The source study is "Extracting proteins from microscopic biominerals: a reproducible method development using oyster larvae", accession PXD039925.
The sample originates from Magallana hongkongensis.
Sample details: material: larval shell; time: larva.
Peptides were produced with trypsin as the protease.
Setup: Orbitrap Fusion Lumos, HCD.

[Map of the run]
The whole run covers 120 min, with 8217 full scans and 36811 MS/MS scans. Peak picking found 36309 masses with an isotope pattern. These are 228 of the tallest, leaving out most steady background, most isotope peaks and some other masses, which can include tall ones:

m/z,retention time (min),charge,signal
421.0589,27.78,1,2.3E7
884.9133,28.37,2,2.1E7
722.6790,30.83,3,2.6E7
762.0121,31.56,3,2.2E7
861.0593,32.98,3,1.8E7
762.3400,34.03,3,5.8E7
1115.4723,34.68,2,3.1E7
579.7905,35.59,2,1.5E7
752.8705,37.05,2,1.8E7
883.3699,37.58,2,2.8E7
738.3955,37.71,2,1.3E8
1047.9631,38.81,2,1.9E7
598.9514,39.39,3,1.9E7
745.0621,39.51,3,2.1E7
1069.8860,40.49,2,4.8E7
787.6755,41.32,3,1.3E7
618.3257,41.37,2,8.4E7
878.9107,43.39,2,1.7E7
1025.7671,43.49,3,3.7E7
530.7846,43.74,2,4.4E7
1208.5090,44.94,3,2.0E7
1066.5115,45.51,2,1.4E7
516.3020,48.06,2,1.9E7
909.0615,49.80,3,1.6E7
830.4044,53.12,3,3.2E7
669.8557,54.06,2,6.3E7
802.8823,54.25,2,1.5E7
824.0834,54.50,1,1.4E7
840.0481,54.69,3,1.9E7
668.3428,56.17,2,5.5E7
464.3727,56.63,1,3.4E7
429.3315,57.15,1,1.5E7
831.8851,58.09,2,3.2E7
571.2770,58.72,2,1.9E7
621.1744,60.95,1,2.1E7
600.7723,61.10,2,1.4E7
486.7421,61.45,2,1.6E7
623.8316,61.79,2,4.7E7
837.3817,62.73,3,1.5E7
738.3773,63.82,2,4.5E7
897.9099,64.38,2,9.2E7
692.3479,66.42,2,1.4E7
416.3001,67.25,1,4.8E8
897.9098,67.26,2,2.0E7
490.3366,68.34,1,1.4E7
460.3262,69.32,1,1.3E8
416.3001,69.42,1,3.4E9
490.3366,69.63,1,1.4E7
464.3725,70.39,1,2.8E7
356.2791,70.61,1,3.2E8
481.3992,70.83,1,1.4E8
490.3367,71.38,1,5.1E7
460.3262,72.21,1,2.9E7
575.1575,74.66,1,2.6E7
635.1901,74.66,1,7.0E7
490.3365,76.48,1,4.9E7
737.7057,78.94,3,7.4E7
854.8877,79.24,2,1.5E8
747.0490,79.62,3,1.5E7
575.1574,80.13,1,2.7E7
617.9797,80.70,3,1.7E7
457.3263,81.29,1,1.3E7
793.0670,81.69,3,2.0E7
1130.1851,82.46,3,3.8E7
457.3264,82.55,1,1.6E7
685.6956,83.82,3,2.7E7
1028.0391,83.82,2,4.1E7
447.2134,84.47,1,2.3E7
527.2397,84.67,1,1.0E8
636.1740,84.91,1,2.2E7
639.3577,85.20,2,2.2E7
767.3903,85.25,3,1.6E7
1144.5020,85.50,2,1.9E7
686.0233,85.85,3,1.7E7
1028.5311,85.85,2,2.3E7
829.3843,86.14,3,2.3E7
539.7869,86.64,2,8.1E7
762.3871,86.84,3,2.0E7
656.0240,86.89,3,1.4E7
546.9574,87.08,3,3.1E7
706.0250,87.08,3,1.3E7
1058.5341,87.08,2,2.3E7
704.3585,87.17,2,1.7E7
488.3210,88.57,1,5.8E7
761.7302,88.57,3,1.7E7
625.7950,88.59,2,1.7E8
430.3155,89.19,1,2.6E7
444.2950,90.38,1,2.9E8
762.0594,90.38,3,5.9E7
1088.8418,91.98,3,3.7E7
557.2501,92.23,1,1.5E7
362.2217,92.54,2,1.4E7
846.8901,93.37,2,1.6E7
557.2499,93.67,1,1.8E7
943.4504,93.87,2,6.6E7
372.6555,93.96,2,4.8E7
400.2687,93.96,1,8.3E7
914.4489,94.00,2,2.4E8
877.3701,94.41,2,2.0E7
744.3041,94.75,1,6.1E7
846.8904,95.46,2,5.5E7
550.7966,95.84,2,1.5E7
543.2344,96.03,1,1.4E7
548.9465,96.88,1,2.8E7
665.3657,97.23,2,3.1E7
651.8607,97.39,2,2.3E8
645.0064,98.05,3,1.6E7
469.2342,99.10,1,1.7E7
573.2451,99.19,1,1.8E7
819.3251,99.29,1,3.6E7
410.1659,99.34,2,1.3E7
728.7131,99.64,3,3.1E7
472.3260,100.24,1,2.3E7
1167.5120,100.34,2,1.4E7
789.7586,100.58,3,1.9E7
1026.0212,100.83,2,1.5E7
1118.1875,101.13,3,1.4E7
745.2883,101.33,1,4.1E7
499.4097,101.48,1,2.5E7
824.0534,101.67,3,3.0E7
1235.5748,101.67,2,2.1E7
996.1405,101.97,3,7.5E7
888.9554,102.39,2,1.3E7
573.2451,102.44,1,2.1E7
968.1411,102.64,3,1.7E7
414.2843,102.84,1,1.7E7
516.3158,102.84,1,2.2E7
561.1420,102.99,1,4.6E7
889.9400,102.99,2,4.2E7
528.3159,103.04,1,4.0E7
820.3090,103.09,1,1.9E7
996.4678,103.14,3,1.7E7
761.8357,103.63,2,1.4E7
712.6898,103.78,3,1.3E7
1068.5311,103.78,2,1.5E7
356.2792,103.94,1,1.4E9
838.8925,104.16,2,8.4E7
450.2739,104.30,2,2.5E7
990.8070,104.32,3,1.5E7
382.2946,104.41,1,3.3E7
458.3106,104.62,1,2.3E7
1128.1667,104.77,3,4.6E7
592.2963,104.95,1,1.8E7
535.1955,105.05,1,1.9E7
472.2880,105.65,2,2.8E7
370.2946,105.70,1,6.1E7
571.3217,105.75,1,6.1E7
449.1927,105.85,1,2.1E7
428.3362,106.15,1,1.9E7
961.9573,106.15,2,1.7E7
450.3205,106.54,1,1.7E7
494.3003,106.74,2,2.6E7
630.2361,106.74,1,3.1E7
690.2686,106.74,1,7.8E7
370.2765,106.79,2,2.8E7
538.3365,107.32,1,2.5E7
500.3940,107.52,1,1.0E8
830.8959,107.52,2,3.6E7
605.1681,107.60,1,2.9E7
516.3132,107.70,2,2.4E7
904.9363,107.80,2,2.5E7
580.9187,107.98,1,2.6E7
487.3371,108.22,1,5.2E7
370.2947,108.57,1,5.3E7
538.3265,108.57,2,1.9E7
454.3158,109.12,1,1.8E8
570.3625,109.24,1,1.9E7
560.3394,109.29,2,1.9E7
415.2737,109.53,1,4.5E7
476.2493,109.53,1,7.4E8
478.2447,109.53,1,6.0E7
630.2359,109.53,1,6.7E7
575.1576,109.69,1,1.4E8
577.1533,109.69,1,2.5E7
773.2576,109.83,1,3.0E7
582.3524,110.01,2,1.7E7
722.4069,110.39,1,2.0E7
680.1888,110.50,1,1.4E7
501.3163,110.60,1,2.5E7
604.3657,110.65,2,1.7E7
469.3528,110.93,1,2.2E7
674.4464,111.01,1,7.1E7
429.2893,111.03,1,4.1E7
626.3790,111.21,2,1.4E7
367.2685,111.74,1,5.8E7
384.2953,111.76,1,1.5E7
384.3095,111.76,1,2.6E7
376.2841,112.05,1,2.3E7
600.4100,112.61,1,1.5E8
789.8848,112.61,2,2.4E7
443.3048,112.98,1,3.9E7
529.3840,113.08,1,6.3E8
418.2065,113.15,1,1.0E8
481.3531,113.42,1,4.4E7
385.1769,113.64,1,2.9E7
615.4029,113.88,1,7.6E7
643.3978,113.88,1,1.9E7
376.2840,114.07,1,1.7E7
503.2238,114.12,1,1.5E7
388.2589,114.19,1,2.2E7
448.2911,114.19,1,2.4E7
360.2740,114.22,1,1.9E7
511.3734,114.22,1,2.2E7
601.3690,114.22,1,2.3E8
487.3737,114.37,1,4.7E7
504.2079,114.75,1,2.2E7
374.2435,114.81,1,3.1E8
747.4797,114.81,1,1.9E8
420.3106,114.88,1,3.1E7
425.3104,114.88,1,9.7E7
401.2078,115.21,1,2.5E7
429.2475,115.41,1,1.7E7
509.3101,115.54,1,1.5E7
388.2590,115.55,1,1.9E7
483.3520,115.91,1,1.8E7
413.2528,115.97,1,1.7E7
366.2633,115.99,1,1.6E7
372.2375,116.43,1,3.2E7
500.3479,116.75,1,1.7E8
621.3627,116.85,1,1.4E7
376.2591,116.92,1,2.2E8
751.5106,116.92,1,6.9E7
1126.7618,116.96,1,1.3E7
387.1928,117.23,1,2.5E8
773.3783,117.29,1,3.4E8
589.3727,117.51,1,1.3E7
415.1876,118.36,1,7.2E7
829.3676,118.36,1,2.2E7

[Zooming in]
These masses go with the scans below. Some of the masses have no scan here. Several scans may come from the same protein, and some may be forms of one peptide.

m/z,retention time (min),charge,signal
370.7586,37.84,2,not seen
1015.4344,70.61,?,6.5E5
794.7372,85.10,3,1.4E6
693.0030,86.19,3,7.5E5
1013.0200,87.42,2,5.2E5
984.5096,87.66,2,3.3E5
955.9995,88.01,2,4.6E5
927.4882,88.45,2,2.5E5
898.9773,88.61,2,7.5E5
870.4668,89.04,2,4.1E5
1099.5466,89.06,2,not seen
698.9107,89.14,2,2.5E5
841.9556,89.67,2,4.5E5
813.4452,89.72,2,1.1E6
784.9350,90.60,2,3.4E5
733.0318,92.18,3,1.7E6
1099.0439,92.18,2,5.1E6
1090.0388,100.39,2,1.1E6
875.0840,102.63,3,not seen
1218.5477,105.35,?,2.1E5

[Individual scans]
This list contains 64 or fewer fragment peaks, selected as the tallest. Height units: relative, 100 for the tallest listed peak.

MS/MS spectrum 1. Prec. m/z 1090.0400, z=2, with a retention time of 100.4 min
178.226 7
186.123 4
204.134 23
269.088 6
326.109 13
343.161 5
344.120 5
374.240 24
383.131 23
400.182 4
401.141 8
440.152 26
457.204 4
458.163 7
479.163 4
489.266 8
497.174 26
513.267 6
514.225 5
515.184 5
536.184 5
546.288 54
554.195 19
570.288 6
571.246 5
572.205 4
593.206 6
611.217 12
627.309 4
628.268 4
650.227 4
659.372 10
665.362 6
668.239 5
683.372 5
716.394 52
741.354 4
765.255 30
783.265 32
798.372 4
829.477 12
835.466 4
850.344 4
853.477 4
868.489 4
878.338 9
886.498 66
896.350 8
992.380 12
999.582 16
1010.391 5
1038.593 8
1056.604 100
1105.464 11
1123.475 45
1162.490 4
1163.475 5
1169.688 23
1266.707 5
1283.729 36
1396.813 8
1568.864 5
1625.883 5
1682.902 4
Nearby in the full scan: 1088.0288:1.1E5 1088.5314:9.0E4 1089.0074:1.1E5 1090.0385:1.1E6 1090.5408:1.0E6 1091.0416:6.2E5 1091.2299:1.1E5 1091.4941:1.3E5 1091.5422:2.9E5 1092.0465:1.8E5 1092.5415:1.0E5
Fragment assignments:
y2 +GK 204.134
y4 +GI 374.240
y5 +D 489.266
y6 +G 546.288
y7 +I 659.372
y8 +G 716.394
y9 +L 829.477
y10 +G 886.498
y11 +L 999.582
y12 +G 1056.604
y13 +I 1169.688
y14 +N 1283.729
y15 +I 1396.813
y17 +GD 1568.864
y18 +G 1625.883
y19 +G 1682.902
b4 269.088
b5 +G 326.109
b6 +G 383.131
b7 +G 440.152
b8 +G 497.174
b9 +G 554.195
b10 +G 611.217
b11 +G 668.239
b12 +D 783.265
b13 +I 896.350
b14 +N 1010.391
b15 +I 1123.475
y2-H2O 186.123
y10-H2O 868.489
y12-H2O 1038.593
y14-NH3 1266.707
b8-H2O 479.163
b9-H2O 536.184
b10-H2O 593.206
b11-H2O 650.227
b12-H2O 765.255
b13-H2O 878.338
b14-H2O 992.380
b15-H2O 1105.464
b16-H2O 1162.490
b16-NH3 1163.475
internal-DIN 343.161
internal-GDIN 400.182
Potential peptides:
1. GN[Ammonia-loss]GGGGGGGGGDINIGLGLGIGDGIGK [70%]

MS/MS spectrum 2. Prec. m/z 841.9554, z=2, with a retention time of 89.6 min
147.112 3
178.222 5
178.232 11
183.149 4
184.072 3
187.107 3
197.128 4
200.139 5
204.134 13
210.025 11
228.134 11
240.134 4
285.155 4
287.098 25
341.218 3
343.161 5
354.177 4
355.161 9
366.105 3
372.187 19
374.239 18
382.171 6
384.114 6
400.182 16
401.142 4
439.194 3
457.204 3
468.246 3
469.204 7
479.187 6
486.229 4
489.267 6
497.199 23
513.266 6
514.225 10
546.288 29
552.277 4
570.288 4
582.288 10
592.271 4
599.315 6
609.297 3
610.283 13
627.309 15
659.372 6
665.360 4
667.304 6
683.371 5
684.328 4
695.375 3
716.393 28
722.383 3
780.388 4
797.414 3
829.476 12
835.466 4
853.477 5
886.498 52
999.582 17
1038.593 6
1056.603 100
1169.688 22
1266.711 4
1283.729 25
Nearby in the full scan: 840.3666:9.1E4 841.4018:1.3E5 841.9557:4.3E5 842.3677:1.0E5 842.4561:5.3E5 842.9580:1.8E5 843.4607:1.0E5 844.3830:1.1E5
Fragment assignments:
y1 +K 147.112
y2 +G 204.134
y4 +GI 374.239
y5 +D 489.267
y6 +G 546.288
y7 +I 659.372
y8 +G 716.393
y9 +L 829.476
y10 +G 886.498
y11 +L 999.582
y12 +G 1056.603
y13 +I 1169.688
y14 +N 1283.729
b4 287.098
b5 +I 400.182
b6 +N 514.225
b7 +I 627.309
b8 +G 684.328
b9 +L 797.414
y2-NH3 187.107
y12-H2O 1038.593
y14-NH3 1266.711
b5-H2O 382.171
b6-NH3 497.199
b7-H2O 609.297
b7-NH3 610.283
b8-NH3 667.304
b9-NH3 780.388
a5 372.187
a6 486.229
a7 599.315
internal-IN-CO 200.139
internal-IN 228.134
internal-NIG 285.155
internal-INI 341.218
internal-DIN 343.161
Potential peptides:
1. GGGDINIGLGLGIGDGIGK [99%]

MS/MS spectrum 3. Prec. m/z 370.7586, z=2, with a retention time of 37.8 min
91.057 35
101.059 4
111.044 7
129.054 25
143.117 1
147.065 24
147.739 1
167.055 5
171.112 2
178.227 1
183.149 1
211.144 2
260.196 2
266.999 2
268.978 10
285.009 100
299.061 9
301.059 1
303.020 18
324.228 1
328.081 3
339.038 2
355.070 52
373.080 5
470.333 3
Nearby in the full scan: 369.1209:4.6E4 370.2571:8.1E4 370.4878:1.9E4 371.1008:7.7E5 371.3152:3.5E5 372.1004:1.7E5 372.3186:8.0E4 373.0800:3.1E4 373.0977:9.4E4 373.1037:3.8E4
Fragment assignments:
y2 +IK 260.196
y4 +PI 470.333
b2 +VA 171.112
a2 143.117
Potential peptides:
1. VAVPIIK at M+1 [35%]

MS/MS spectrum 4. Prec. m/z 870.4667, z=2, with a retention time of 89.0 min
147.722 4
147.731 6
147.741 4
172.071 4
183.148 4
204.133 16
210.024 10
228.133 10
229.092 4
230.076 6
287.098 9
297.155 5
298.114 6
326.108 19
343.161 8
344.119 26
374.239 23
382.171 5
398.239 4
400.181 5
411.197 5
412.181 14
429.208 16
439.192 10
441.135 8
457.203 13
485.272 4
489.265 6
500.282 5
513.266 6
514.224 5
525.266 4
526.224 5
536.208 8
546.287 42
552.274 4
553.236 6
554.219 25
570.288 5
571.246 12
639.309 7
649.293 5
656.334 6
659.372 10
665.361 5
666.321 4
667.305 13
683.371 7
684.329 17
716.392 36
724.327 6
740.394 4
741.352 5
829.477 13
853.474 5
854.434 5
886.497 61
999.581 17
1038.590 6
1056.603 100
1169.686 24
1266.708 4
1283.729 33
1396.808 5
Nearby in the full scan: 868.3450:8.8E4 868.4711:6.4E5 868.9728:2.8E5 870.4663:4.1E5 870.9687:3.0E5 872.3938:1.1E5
Against scan 2, this peptide measures about 57.02 Da heavier. Recurring here: scan 2's y7, y8, y9, y10, y11, y12, y13 and y14. Moved by the same mass: scan 2's b4 to 344.119 (b5 here), b5 to 457.203 (b6 here), b6 to 571.246 (b7 here), b7 to 684.329 (b8 here), b8 to 741.352 (b9 here).
Fragment assignments:
y2 +GK 204.133
y4 +GI 374.239
y5 +D 489.265
y6 +G 546.287
y7 +I 659.372
y8 +G 716.392
y9 +L 829.477
y10 +G 886.497
y11 +L 999.581
y12 +G 1056.603
y13 +I 1169.686
y14 +N 1283.729
y15 +I 1396.808
b3 +GGG 172.071
b4 +G 229.092
b5 +D 344.119
b6 +I 457.203
b7 +N 571.246
b8 +I 684.329
b9 +G 741.352
b10 +L 854.434
y12-H2O 1038.590
y14-NH3 1266.708
b5-H2O 326.108
b6-H2O 439.192
b7-H2O 553.236
b7-NH3 554.219
b8-H2O 666.321
b8-NH3 667.305
b9-NH3 724.327
a6 429.208
a8 656.334
internal-IN 228.133
internal-GGD 230.076
internal-GGGD 287.098
internal-DIN 343.161
internal-INIG 398.239
internal-GDIN 400.181
Potential peptides:
1. GGGGDINIGLGLGIGDGIGK [99%]

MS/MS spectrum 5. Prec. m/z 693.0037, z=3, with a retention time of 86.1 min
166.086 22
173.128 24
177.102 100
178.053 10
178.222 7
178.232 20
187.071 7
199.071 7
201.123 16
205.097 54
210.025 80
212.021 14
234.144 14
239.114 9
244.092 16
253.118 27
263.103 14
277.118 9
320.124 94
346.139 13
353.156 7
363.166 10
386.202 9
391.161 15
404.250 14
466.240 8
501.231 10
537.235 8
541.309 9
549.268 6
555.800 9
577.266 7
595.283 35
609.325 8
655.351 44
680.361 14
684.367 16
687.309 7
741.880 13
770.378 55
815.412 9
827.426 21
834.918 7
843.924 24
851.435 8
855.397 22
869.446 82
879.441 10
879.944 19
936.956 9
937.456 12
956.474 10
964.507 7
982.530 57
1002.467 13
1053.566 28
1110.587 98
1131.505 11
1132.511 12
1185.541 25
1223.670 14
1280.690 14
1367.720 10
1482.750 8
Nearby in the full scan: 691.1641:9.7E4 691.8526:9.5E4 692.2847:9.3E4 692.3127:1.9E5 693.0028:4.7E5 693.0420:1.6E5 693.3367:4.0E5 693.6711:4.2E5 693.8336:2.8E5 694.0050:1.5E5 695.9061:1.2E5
Fragment assignments:
y2 +SK 234.144
y4 +GI 404.250
y5 +H 541.309
y7 +GG 655.351
y8 +D 770.378
y9 +V 869.446
y10 +I 982.530
y11 +A 1053.566
y12 +G 1110.587
y12^2 555.800
y13 +L 1223.670
y14 +G 1280.690
y15 +S 1367.720
y15^2 684.367
y16 +D 1482.750
y16^2 741.880
y17^2 +F 815.412
y18^2 +G 843.924
y19^2 +A 879.441
y20^2 +D 936.956
b2 +GF 205.097
b3 +D 320.124
b4 +A 391.161
y9-H2O 851.435
y18-H2O^2 834.918
a2 177.102
a4 363.166
internal-IS-CO 173.128
internal-DA 187.071
internal-IS 201.123
internal-DAG 244.092
internal-FD 263.103
y19^2 13C 879.944
y20^2 13C 937.456
Potential peptides:
1. GFDAGFDSGLGAIVDGGHGISK [99%]

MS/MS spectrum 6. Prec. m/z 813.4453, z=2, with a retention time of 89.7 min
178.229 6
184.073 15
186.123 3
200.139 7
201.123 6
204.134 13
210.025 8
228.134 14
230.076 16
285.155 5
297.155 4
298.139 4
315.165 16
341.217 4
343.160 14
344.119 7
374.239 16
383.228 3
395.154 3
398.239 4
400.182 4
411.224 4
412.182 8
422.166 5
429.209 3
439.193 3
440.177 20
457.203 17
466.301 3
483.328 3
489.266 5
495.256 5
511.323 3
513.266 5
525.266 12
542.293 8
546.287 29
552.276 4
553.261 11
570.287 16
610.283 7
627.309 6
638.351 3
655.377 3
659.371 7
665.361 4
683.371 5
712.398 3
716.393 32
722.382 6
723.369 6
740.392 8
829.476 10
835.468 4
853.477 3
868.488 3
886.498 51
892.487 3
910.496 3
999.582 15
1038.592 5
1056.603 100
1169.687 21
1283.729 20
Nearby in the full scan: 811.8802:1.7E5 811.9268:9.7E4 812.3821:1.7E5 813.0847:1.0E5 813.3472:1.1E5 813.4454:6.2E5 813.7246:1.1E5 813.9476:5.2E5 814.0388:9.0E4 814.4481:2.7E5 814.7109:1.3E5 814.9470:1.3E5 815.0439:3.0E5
Against scan 2, this peptide measures about 57.02 Da lighter. Recurring here: that scan's y7, y8, y9, y10, y11, y12, y13 and y14. Shifted by that mass: that scan's b4 to 230.076 (b3 here), b5 to 343.160 (b4 here), b6 to 457.203 (b5 here), b7 to 570.287 (b6 here), b8 to 627.309 (b7 here).
Fragment assignments:
y2 +GK 204.134
y4 +GI 374.239
y5 +D 489.266
y6 +G 546.287
y7 +I 659.371
y8 +G 716.393
y9 +L 829.476
y10 +G 886.498
y11 +L 999.582
y12 +G 1056.603
y13 +I 1169.687
y14 +N 1283.729
b3 +GGD 230.076
b4 +I 343.160
b5 +N 457.203
b6 +I 570.287
b7 +G 627.309
b8 +L 740.392
b10 +GL 910.496
y2-H2O 186.123
y10-H2O 868.488
y12-H2O 1038.592
b5-H2O 439.193
b5-NH3 440.177
b6-H2O 552.276
b6-NH3 553.261
b7-NH3 610.283
b8-H2O 722.382
b8-NH3 723.369
b10-H2O 892.487
a4 315.165
a5 429.209
a6 542.293
a8 712.398
internal-IN-CO 200.139
internal-IN 228.134
internal-NIG 285.155
internal-INI 341.217
internal-INIG 398.239
internal-GDIN 400.182
Potential peptides:
1. GGDINIGLGLGIGDGIGK [99%]

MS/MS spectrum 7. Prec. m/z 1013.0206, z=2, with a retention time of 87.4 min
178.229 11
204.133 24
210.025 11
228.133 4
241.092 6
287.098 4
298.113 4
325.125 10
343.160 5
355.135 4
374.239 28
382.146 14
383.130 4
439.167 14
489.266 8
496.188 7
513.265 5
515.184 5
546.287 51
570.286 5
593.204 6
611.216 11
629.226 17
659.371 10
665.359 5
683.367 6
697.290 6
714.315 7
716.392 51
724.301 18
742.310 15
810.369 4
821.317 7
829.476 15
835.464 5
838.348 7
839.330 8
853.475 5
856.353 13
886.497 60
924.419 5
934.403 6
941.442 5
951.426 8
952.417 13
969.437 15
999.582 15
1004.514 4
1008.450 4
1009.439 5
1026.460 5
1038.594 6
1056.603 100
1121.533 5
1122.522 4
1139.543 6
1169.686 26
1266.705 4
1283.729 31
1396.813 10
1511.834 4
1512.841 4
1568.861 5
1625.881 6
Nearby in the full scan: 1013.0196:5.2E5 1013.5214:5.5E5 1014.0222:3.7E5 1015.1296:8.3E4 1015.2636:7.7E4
Relative to scan 4, this peptide measures about 285.11 Da heavier. Shared peaks include that scan's y8, y9, y10, y11, y12, y13, y14 and y15. Moved by the same mass: that scan's b5 to 629.226 (b10 here), b6 to 742.310 (b11 here), b7 to 856.353 (b12 here), b8 to 969.437 (b13 here), b9 to 1026.460 (b14 here).
Fragment assignments:
y2 +GK 204.133
y4 +GI 374.239
y5 +D 489.266
y6 +G 546.287
y7 +I 659.371
y8 +G 716.392
y9 +L 829.476
y10 +G 886.497
y11 +L 999.582
y12 +G 1056.603
y13 +I 1169.686
y14 +N 1283.729
y15 +I 1396.813
y16 +D 1511.834
y17 +G 1568.861
y18 +G 1625.881
b10 629.226
b11 +I 742.310
b12 +N 856.353
b13 +I 969.437
b14 +G 1026.460
b15 +L 1139.543
y12-H2O 1038.594
y14-NH3 1266.705
b6-H2O 325.125
b7-H2O 382.146
b8-H2O 439.167
b9-H2O 496.188
b10-H2O 611.216
b11-H2O 724.301
b12-H2O 838.348
b12-NH3 839.330
b13-H2O 951.426
b13-NH3 952.417
b14-H2O 1008.450
b14-NH3 1009.439
b15-H2O 1121.533
b15-NH3 1122.522
a11 714.315
a13 941.442
parent-NH3^2 1004.514
internal-IN 228.133
internal-GGGD 287.098
internal-DIN 343.160
y16 13C 1512.841
Potential peptides:
1. GGGGGGGGGDINIGLGLGIGDGIGK [99%]

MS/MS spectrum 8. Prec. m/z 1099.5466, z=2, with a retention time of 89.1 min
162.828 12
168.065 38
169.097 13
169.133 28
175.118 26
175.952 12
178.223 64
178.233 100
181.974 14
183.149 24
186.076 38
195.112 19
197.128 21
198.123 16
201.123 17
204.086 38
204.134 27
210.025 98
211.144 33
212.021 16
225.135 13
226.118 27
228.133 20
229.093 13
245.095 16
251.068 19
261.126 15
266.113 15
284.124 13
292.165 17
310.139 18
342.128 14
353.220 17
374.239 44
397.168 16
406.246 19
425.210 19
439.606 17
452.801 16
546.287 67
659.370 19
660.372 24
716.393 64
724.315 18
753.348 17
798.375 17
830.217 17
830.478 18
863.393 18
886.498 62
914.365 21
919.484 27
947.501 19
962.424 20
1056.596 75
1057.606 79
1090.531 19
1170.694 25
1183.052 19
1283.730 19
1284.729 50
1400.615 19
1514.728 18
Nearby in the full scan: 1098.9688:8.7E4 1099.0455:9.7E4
Fragment assignments:
y2 +GK 204.134
y4 +GI 374.239
y6 +GD 546.287
y7 +I 659.370
y8 +G 716.393
y10 +GL 886.498
y12 +GL 1056.596
y14 +NI 1283.730
b13 914.365
parent-NH3^2 1090.531
internal-GLG 228.133
internal-GGGG 229.093
y7 13C 660.372
y12 13C 1057.606
y14 13C 1284.729
Potential peptides:
1. GN[Deamidated]GGGGGGGGGDINIGLGLGIGDGIGK at M+1 [85%]
2. GNGGGGGGGGGDIN[Deamidated]IGLGLGIGDGIGK at M+1 [5%]

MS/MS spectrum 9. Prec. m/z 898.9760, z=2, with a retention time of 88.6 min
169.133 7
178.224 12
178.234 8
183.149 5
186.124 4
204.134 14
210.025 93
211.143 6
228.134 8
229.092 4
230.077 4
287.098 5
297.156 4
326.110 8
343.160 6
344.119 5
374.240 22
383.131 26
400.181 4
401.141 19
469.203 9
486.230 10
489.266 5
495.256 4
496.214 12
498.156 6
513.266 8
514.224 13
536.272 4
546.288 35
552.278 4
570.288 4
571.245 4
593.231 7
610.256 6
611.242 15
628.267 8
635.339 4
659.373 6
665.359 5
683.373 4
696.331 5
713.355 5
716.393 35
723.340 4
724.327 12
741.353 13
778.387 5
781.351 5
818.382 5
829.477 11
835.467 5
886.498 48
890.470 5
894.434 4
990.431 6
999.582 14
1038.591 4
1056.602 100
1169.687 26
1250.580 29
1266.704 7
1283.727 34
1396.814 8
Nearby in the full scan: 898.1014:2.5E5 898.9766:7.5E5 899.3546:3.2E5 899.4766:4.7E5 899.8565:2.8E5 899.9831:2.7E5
Compared with scan 4, this peptide measures about 57.02 Da heavier. The peaks in common include scan 4's y8, y9, y10, y11, y12, y13, y14 and y15. Moved by the same mass: scan 4's b5 to 401.141 (b6 here), b6 to 514.224 (b7 here), b7 to 628.267 (b8 here), b8 to 741.353 (b9 here).
Fragment assignments:
y2 +GK 204.134
y4 +GI 374.240
y5 +D 489.266
y6 +G 546.288
y7 +I 659.373
y8 +G 716.393
y9 +L 829.477
y10 +G 886.498
y11 +L 999.582
y12 +G 1056.602
y13 +I 1169.687
y14 +N 1283.727
y15 +I 1396.814
b4 229.092
b6 +GD 401.141
b7 +I 514.224
b8 +N 628.267
b9 +I 741.353
y2-H2O 186.124
y12-H2O 1038.591
y14-NH3 1266.704
b6-H2O 383.131
b7-H2O 496.214
b8-H2O 610.256
b8-NH3 611.242
b9-H2O 723.340
b9-NH3 724.327
b10-NH3 781.351
b11-NH3 894.434
a7 486.230
a9 713.355
parent-NH3^2 890.470
internal-IN 228.134
internal-GGD 230.077
internal-GGGD 287.098
internal-DIN 343.160
internal-GDIN 400.181
Potential peptides:
1. GGGGGDINIGLGLGIGDGIGK [98%]

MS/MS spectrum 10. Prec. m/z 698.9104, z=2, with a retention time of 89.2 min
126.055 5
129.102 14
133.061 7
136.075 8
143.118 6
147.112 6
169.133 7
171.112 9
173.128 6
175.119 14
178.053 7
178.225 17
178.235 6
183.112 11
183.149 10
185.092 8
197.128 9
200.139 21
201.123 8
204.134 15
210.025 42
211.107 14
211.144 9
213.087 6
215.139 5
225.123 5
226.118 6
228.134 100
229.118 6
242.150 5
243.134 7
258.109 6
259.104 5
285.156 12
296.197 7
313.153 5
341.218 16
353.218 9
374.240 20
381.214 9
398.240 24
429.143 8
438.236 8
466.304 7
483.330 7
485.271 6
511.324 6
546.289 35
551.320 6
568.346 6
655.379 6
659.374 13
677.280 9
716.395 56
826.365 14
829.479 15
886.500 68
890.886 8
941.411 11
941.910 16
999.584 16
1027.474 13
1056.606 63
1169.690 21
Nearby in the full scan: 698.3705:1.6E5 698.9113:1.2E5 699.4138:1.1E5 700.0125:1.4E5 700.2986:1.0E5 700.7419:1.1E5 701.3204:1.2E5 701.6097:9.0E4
Against scan 6, the neutral mass is about 229.07 Da lighter. The peaks in common include scan 6's y6, y7, y8, y9, y10, y11, y12 and y13. Moved by the same mass: scan 6's b5 to 228.134 (b2 here), b6 to 341.218 (b3 here), b7 to 398.240 (b4 here), b8 to 511.324 (b5 here).
Fragment assignments:
y1 +K 147.112
y2 +G 204.134
y4 +GI 374.240
y6 +GD 546.289
y7 +I 659.374
y8 +G 716.395
y9 +L 829.479
y10 +G 886.500
y11 +L 999.584
y12 +G 1056.606
y13 +I 1169.690
b2 +IN 228.134
b3 +I 341.218
b4 +G 398.240
b5 +L 511.324
b6 +G 568.346
y1-H2O 129.102
b2-NH3 211.107
b4-NH3 381.214
b6-NH3 551.320
a2 200.139
a5 483.330
internal-IG-CO 143.118
internal-IG 171.112
internal-NIG 285.156
Potential peptides:
1. INIGLGLGIGDGIGK [99%]

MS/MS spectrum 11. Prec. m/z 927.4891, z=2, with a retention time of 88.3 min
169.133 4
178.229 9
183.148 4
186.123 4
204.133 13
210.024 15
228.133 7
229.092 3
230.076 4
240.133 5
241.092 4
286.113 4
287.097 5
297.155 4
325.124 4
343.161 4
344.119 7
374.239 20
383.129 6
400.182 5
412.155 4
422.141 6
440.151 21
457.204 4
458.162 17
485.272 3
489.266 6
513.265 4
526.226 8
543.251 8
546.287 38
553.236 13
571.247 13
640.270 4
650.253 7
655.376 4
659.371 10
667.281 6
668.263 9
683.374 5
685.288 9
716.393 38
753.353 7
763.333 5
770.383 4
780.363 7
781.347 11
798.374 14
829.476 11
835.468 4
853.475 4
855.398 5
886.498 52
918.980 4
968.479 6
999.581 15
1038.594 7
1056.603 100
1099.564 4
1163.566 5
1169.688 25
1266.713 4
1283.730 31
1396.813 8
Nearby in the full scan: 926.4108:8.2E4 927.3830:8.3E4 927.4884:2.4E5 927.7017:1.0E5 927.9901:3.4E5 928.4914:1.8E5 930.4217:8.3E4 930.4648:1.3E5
Relative to scan 9, the neutral mass is about 57.03 Da heavier. Recurring here: scan 9's y8, y9, y10, y11, y12, y13, y14 and y15. Moved by the same mass: scan 9's b6 to 458.162 (b7 here), b7 to 571.247 (b8 here), b8 to 685.288 (b9 here), b9 to 798.374 (b10 here).
Fragment assignments:
y2 +GK 204.133
y4 +GI 374.239
y5 +D 489.266
y6 +G 546.287
y7 +I 659.371
y8 +G 716.393
y9 +L 829.476
y10 +G 886.498
y11 +L 999.581
y12 +G 1056.603
y13 +I 1169.688
y14 +N 1283.730
y15 +I 1396.813
b4 229.092
b5 +G 286.113
b7 +GD 458.162
b8 +I 571.247
b9 +N 685.288
b10 +I 798.374
b11 +G 855.398
b12 +L 968.479
y2-H2O 186.123
y12-H2O 1038.594
y14-NH3 1266.713
b6-H2O 325.124
b7-H2O 440.151
b8-H2O 553.236
b9-H2O 667.281
b9-NH3 668.263
b10-H2O 780.363
b10-NH3 781.347
a8 543.251
a10 770.383
parent-NH3^2 918.980
internal-IN 228.133
internal-GGD 230.076
internal-GGGD 287.097
internal-DIN 343.161
internal-GDIN 400.182
Potential peptides:
1. GGGGGGDINIGLGLGIGDGIGK [99%]

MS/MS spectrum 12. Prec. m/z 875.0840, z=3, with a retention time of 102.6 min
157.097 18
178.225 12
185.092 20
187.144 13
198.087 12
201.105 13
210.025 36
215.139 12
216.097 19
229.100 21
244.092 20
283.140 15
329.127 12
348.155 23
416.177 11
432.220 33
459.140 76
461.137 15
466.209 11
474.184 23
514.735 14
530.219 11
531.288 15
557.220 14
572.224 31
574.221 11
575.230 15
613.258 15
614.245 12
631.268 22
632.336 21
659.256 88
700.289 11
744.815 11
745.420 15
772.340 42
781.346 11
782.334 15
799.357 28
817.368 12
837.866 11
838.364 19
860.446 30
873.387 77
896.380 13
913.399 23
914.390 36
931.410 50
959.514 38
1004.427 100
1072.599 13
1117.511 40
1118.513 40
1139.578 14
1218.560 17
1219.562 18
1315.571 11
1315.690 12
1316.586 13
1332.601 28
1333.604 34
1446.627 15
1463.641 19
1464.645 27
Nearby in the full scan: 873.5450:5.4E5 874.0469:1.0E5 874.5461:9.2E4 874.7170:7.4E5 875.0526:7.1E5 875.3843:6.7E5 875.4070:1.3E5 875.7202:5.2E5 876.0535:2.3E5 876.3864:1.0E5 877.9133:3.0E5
Fragment assignments: -
Potential peptides: unassigned

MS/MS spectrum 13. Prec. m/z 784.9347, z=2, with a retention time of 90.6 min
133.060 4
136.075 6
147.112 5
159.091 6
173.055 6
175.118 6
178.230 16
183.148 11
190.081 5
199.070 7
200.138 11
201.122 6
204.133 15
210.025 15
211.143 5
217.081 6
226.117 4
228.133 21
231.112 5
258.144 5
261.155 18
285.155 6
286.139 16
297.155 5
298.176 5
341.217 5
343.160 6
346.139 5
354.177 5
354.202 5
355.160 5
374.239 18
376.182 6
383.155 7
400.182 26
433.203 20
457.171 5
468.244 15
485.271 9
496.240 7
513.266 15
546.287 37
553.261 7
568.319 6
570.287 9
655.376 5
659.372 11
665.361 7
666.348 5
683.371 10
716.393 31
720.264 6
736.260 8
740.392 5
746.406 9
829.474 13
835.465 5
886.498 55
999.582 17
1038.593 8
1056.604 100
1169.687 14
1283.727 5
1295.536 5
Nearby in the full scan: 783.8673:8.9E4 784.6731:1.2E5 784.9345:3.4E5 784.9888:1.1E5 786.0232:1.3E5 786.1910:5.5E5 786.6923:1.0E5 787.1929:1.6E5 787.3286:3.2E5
Against scan 6, this peptide measures about 57.02 Da lighter. Recurring here: that scan's y7, y8, y9, y10, y11, y12, y13 and y14. Shifted by that mass: that scan's b3 to 173.055 (b2 here), b4 to 286.139 (b3 here), b5 to 400.182 (b4 here), b6 to 513.266 (b5 here), b7 to 570.287 (b6 here).
Fragment assignments:
y1 +K 147.112
y2 +G 204.133
y4 +GI 374.239
y6 +GD 546.287
y7 +I 659.372
y8 +G 716.393
y9 +L 829.474
y10 +G 886.498
y11 +L 999.582
y12 +G 1056.604
y13 +I 1169.687
y14 +N 1283.727
b2 +GD 173.055
b3 +I 286.139
b4 +N 400.182
b5 +I 513.266
b6 +G 570.287
b7 +L 683.371
b8 +G 740.392
y12-H2O 1038.593
b4-NH3 383.155
b5-NH3 496.240
b6-NH3 553.261
b7-H2O 665.361
b7-NH3 666.348
b9-H2O 835.465
a3 258.144
a5 485.271
a7 655.376
internal-IN-CO 200.138
internal-IN 228.133
internal-NIG 285.155
internal-INI 341.217
internal-DIN 343.160
Potential peptides:
1. GDINIGLGLGIGDGIGK [99%]

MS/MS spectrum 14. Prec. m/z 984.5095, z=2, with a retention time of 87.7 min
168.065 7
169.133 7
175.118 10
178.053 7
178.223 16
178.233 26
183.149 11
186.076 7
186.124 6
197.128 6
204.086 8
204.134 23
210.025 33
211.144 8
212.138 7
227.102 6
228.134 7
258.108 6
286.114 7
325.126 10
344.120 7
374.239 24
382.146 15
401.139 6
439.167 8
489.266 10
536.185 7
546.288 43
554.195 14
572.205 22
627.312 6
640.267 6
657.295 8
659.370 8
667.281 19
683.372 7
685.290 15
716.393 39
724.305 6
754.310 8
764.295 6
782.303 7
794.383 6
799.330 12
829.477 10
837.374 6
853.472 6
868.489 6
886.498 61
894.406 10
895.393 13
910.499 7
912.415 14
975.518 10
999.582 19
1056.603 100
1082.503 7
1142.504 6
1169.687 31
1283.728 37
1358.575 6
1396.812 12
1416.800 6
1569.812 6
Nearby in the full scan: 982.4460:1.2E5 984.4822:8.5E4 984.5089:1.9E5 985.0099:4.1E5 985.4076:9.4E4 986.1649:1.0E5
Compared with scan 7, this peptide measures about 57.02 Da lighter. Shared peaks include scan 7's y8, y9, y10, y11, y12, y13, y14 and y15. Moved by the same mass: that scan's b10 to 572.205 (b9 here), b11 to 685.290 (b10 here), b12 to 799.330 (b11 here), b13 to 912.415 (b12 here).
Fragment assignments:
y2 +GK 204.134
y4 +GI 374.239
y5 +D 489.266
y6 +G 546.288
y7 +I 659.370
y8 +G 716.393
y9 +L 829.477
y10 +G 886.498
y11 +L 999.582
y12 +G 1056.603
y13 +I 1169.687
y14 +N 1283.728
y15 +I 1396.812
b5 286.114
b9 572.205
b10 +I 685.290
b11 +N 799.330
b12 +I 912.415
y2-H2O 186.124
y10-H2O 868.489
b6-H2O 325.126
b7-H2O 382.146
b8-H2O 439.167
b9-H2O 554.195
b10-H2O 667.281
b11-NH3 782.303
b12-H2O 894.406
b12-NH3 895.393
a10 657.295
internal-IN 228.134
Potential peptides:
1. GGGGGGGGDINIGLGLGIGDGIGK [99%]

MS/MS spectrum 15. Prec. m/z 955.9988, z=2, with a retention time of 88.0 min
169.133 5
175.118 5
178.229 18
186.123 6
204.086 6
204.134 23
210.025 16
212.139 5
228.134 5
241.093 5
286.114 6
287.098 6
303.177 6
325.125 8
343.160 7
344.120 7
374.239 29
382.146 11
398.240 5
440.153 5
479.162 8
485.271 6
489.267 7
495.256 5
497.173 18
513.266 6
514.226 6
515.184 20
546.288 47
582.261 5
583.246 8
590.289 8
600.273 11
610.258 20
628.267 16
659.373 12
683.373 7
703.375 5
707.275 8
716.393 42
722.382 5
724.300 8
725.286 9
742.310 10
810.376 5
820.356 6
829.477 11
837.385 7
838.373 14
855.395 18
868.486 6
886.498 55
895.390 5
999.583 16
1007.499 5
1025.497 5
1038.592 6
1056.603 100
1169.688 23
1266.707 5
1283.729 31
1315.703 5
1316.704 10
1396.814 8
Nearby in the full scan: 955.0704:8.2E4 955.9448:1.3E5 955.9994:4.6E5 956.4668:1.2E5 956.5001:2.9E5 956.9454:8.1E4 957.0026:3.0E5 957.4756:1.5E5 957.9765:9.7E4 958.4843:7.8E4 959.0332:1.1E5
Relative to scan 11, this peptide measures about 57.02 Da heavier. The peaks in common include scan 11's y8, y9, y10, y11, y12, y13, y14 and y15. Moved by the same mass: scan 11's b7 to 515.184 (b8 here), b8 to 628.267 (b9 here), b9 to 742.310 (b10 here), b10 to 855.395 (b11 here), b12 to 1025.497 (b13 here).
Fragment assignments:
y2 +GK 204.134
y4 +GI 374.239
y5 +D 489.267
y6 +G 546.288
y7 +I 659.373
y8 +G 716.393
y9 +L 829.477
y10 +G 886.498
y11 +L 999.583
y12 +G 1056.603
y13 +I 1169.688
y14 +N 1283.729
y15 +I 1396.814
b5 286.114
b8 +GGD 515.184
b9 +I 628.267
b10 +N 742.310
b11 +I 855.395
b13 +GL 1025.497
y2-H2O 186.123
y10-H2O 868.486
y12-H2O 1038.592
y14-NH3 1266.707
b6-H2O 325.125
b7-H2O 382.146
b8-H2O 497.173
b9-H2O 610.258
b10-H2O 724.300
b10-NH3 725.286
b11-H2O 837.385
b11-NH3 838.373
b12-NH3 895.390
a9 600.273
internal-IN 228.134
internal-GGGD 287.098
internal-DIN 343.160
internal-INIG 398.240
Potential peptides:
1. GGGGGGGDINIGLGLGIGDGIGK [99%]

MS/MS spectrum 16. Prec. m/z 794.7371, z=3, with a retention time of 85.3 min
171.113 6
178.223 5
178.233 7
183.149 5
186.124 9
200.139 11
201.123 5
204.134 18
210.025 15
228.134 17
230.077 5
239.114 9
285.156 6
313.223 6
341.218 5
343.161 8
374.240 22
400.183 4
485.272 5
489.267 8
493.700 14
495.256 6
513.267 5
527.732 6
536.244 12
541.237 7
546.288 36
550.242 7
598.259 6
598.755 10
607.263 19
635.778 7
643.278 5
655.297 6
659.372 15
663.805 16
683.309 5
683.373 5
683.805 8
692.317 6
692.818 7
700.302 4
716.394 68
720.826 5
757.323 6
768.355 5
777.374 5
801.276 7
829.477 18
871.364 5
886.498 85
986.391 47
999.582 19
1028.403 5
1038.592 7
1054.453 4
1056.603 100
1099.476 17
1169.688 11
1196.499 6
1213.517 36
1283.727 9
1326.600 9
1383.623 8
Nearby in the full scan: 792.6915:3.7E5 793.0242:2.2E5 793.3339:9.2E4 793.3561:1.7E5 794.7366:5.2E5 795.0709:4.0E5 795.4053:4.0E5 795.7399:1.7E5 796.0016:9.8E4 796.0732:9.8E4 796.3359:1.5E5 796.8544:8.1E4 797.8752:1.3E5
Compared with scan 7, this peptide measures about 357.16 Da heavier. Shared peaks include that scan's y7, y8, y9, y10, y11, y12, y13 and y14. Moved by the same mass: scan 7's b10 to 986.391 (b14 here), b11 to 1099.476 (b15 here), b12 to 1213.517 (b16 here), b13 to 1326.600 (b17 here), b14 to 1383.623 (b18 here).
Fragment assignments:
y2 +GK 204.134
y4 +GI 374.240
y5 +D 489.267
y6 +G 546.288
y7 +I 659.372
y8 +G 716.394
y9 +L 829.477
y10 +G 886.498
y11 +L 999.582
y12 +G 1056.603
y13 +I 1169.688
y14 +N 1283.727
b2 +GK 186.124
b9 643.278
b10 +G 700.302
b11 +G 757.323
b13 +GG 871.364
b14 +D 986.391
b14^2 493.700
b15 +I 1099.476
b15^2 550.242
b16 +N 1213.517
b16^2 607.263
b17 +I 1326.600
b17^2 663.805
b18 +G 1383.623
b18^2 692.317
b20^2 +LG 777.374
y12-H2O 1038.592
b15-H2O^2 541.237
b16-NH3 1196.499
b16-H2O^2 598.259
b16-NH3^2 598.755
b17-NH3^2 655.297
b18-H2O^2 683.309
b18-NH3^2 683.805
internal-IG 171.113
internal-IN-CO 200.139
internal-IN 228.134
internal-GN[Deamidated]G 230.077
internal-NIG 285.156
internal-INI 341.218
internal-DIN 343.161
internal-GDIN 400.183
b18^2 13C 692.818
Potential peptides:
1. GKGN[Deamidated]GGGGGGGGGDINIGLGLGIGDGIGK [85%]

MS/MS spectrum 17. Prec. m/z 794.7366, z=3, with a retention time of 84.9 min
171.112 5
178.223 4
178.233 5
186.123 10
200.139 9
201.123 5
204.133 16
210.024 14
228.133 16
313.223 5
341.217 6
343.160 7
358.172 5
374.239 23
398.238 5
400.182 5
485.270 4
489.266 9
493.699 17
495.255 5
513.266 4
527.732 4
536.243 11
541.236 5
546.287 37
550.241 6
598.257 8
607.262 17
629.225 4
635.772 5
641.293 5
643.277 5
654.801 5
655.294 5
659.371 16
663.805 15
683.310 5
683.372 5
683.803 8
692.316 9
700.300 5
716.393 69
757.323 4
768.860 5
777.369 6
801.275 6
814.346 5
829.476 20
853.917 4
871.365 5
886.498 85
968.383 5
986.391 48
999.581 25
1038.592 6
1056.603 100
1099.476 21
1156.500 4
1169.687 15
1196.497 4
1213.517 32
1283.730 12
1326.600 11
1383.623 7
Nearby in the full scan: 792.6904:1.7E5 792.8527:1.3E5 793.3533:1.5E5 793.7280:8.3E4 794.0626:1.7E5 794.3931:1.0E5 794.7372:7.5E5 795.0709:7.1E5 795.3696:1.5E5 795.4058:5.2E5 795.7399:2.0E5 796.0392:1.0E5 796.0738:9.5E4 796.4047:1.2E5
The same precursor as scan 16 and at about the same time. Shared peaks include that scan's y7, y8, y9, y10, y11, y12, y13 and y14.
Fragment assignments:
y2 +GK 204.133
y4 +GI 374.239
y5 +D 489.266
y6 +G 546.287
y7 +I 659.371
y8 +G 716.393
y9 +L 829.476
y10 +G 886.498
y11 +L 999.581
y12 +G 1056.603
y13 +I 1169.687
y14 +N 1283.730
b2 +GK 186.123
b4 +GN[Deamidated] 358.172
b9 643.277
b10 +G 700.300
b11 +G 757.323
b12 +G 814.346
b13 +G 871.365
b14 +D 986.391
b14^2 493.699
b15 +I 1099.476
b15^2 550.241
b16 +N 1213.517
b16^2 607.262
b17 +I 1326.600
b17^2 663.805
b18 +G 1383.623
b18^2 692.316
b20^2 +LG 777.369
y12-H2O 1038.592
b14-H2O 968.383
b15-H2O^2 541.236
b16-NH3 1196.497
b16-H2O^2 598.257
b17-H2O^2 654.801
b17-NH3^2 655.294
b18-H2O^2 683.310
b18-NH3^2 683.803
b20-NH3^2 768.860
internal-IG 171.112
internal-IN-CO 200.139
internal-IN 228.133
internal-INI 341.217
internal-DIN 343.160
internal-INIG 398.238
internal-GDIN 400.182
Potential peptides:
1. GKGN[Deamidated]GGGGGGGGGDINIGLGLGIGDGIGK [95%]

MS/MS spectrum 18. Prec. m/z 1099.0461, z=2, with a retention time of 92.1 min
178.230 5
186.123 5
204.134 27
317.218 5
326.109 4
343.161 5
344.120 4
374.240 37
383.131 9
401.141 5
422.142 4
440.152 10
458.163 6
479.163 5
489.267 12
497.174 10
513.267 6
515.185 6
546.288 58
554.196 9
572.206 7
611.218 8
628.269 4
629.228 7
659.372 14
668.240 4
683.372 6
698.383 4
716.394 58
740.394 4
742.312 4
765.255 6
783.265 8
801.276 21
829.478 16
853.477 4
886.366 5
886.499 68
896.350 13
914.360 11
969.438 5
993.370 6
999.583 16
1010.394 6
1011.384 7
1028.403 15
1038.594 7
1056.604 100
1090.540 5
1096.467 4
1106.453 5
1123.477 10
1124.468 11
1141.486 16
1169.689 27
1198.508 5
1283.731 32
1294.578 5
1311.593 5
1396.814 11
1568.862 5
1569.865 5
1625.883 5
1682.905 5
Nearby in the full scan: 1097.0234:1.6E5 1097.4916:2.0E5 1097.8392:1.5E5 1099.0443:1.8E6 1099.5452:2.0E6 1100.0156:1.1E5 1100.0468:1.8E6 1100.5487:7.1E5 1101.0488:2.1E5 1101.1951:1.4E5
Against scan 17, the neutral mass is about 185.11 Da lighter. Recurring here: scan 17's y7, y8, y9, y10, y11, y12, y13 and y14. Shifted by that mass: that scan's b9 to 458.163 (b7 here), b10 to 515.185 (b8 here), b11 to 572.206 (b9 here), b12 to 629.228 (b10 here), b14 to 801.276 (b12 here).
Fragment assignments:
y2 +GK 204.134
y3 +I 317.218
y4 +G 374.240
y5 +D 489.267
y6 +G 546.288
y7 +I 659.372
y8 +G 716.394
y9 +L 829.478
y10 +G 886.499
y11 +L 999.583
y12 +G 1056.604
y13 +I 1169.689
y14 +N 1283.731
y15 +I 1396.814
y17 +GD 1568.862
y18 +G 1625.883
y19 +G 1682.905
b5 344.120
b6 +G 401.141
b7 +G 458.163
b8 +G 515.185
b9 +G 572.206
b10 +G 629.228
b12 +GD 801.276
b13 +I 914.360
b14 +N 1028.403
b15 +I 1141.486
b16 +G 1198.508
b17 +L 1311.593
y2-H2O 186.123
y8-H2O 698.383
y12-H2O 1038.594
b5-H2O 326.109
b6-H2O 383.131
b7-H2O 440.152
b8-H2O 497.174
b9-H2O 554.196
b10-H2O 611.218
b11-H2O 668.240
b12-H2O 783.265
b13-H2O 896.350
b14-H2O 1010.394
b14-NH3 1011.384
b15-H2O 1123.477
b15-NH3 1124.468
a13 886.366
parent-NH3^2 1090.540
internal-DIN 343.161
y17 13C 1569.865
Potential peptides:
1. GN[Deamidated]GGGGGGGGGDINIGLGLGIGDGIGK [90%]

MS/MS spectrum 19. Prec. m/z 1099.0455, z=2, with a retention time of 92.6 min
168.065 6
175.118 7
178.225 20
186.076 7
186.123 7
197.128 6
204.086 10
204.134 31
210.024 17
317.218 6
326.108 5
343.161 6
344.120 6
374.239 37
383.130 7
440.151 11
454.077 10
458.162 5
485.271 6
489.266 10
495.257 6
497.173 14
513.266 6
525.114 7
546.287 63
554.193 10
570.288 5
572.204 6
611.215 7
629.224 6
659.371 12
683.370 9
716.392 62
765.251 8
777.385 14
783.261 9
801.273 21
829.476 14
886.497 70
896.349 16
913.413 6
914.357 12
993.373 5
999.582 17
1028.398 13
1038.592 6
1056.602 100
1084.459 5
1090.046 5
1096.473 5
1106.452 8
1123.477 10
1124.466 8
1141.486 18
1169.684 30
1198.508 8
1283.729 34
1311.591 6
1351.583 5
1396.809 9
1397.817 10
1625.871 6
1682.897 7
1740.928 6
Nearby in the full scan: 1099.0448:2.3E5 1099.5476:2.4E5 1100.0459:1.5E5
The same precursor as scan 18 and at about the same time. Recurring here: scan 18's y10, y11, y12, y13, y14, y15, y18 and y19.
Fragment assignments:
y2 +GK 204.134
y3 +I 317.218
y4 +G 374.239
y5 +D 489.266
y6 +G 546.287
y7 +I 659.371
y8 +G 716.392
y9 +L 829.476
y10 +G 886.497
y11 +L 999.582
y12 +G 1056.602
y13 +I 1169.684
y14 +N 1283.729
y15 +I 1396.809
y18 +GGD 1625.871
y19 +G 1682.897
b5 344.120
b7 +GG 458.162
b9 +GG 572.204
b10 +G 629.224
b12 +GD 801.273
b13 +I 914.357
b14 +N 1028.398
b15 +I 1141.486
b16 +G 1198.508
b17 +L 1311.591
y2-H2O 186.123
y12-H2O 1038.592
b5-H2O 326.108
b6-H2O 383.130
b7-H2O 440.151
b8-H2O 497.173
b9-H2O 554.193
b10-H2O 611.215
b12-H2O 783.261
b13-H2O 896.349
b15-H2O 1123.477
b15-NH3 1124.466
b18-NH3 1351.583
parent-H2O^2 1090.046
internal-DIN 343.161
y15 13C 1397.817
Potential peptides:
1. GN[Deamidated]GGGGGGGGGDINIGLGLGIGDGIGK [90%]

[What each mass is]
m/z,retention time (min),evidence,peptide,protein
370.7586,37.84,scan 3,VAVPIIK at M+1 (only a guess),"Uncharacterized protein (A0A8W8P2Z1), if the peptide is right"
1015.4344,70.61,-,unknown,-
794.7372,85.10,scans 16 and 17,GKGN[Deamidated]GGGGGGGGGDINIGLGLGIGDGIGK,Uncharacterized protein (A0A8W8P2Z1)
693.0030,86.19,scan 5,GFDAGFDSGLGAIVDGGHGISK,Uncharacterized protein (A0A8W8P2Z1)
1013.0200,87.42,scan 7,GGGGGGGGGDINIGLGLGIGDGIGK,Uncharacterized protein (A0A8W8P2Z1)
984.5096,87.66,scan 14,GGGGGGGGDINIGLGLGIGDGIGK,Uncharacterized protein (A0A8W8P2Z1)
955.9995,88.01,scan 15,GGGGGGGDINIGLGLGIGDGIGK,Uncharacterized protein (A0A8W8P2Z1)
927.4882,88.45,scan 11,GGGGGGDINIGLGLGIGDGIGK,Uncharacterized protein (A0A8W8P2Z1)
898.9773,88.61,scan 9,GGGGGDINIGLGLGIGDGIGK,Uncharacterized protein (A0A8W8P2Z1)
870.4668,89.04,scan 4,GGGGDINIGLGLGIGDGIGK,Uncharacterized protein (A0A8W8P2Z1)
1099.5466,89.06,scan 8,GN[Deamidated]GGGGGGGGGDINIGLGLGIGDGIGK at M+1,Uncharacterized protein (A0A8W8P2Z1)
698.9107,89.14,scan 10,INIGLGLGIGDGIGK,Uncharacterized protein (A0A8W8P2Z1)
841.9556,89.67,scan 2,GGGDINIGLGLGIGDGIGK,Uncharacterized protein (A0A8W8P2Z1)
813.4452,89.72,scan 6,GGDINIGLGLGIGDGIGK,Uncharacterized protein (A0A8W8P2Z1)
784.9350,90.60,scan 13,GDINIGLGLGIGDGIGK,Uncharacterized protein (A0A8W8P2Z1)
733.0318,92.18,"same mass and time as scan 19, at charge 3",GN[Deamidated]GGGGGGGGGDINIGLGLGIGDGIGK,Uncharacterized protein (A0A8W8P2Z1)
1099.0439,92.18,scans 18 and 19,GN[Deamidated]GGGGGGGGGDINIGLGLGIGDGIGK,Uncharacterized protein (A0A8W8P2Z1)
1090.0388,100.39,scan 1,GN[Ammonia-loss]GGGGGGGGGDINIGLGLGIGDGIGK (uncertain),"Uncharacterized protein (A0A8W8P2Z1), if the peptide is right"
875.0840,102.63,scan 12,unknown,-
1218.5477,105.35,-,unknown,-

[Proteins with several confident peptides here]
- Scans 2, 4, 5, 6, 7, 8, 9, 10, 11, 13, 14, 15, 16, 17, 18 and 19: 13 peptides of Uncharacterized protein (A0A8W8P2Z1, Magallana gigas). These scans cover residues 219-247 and 459-480 of its 486 residues. Scans 1 and 3 may belong here too.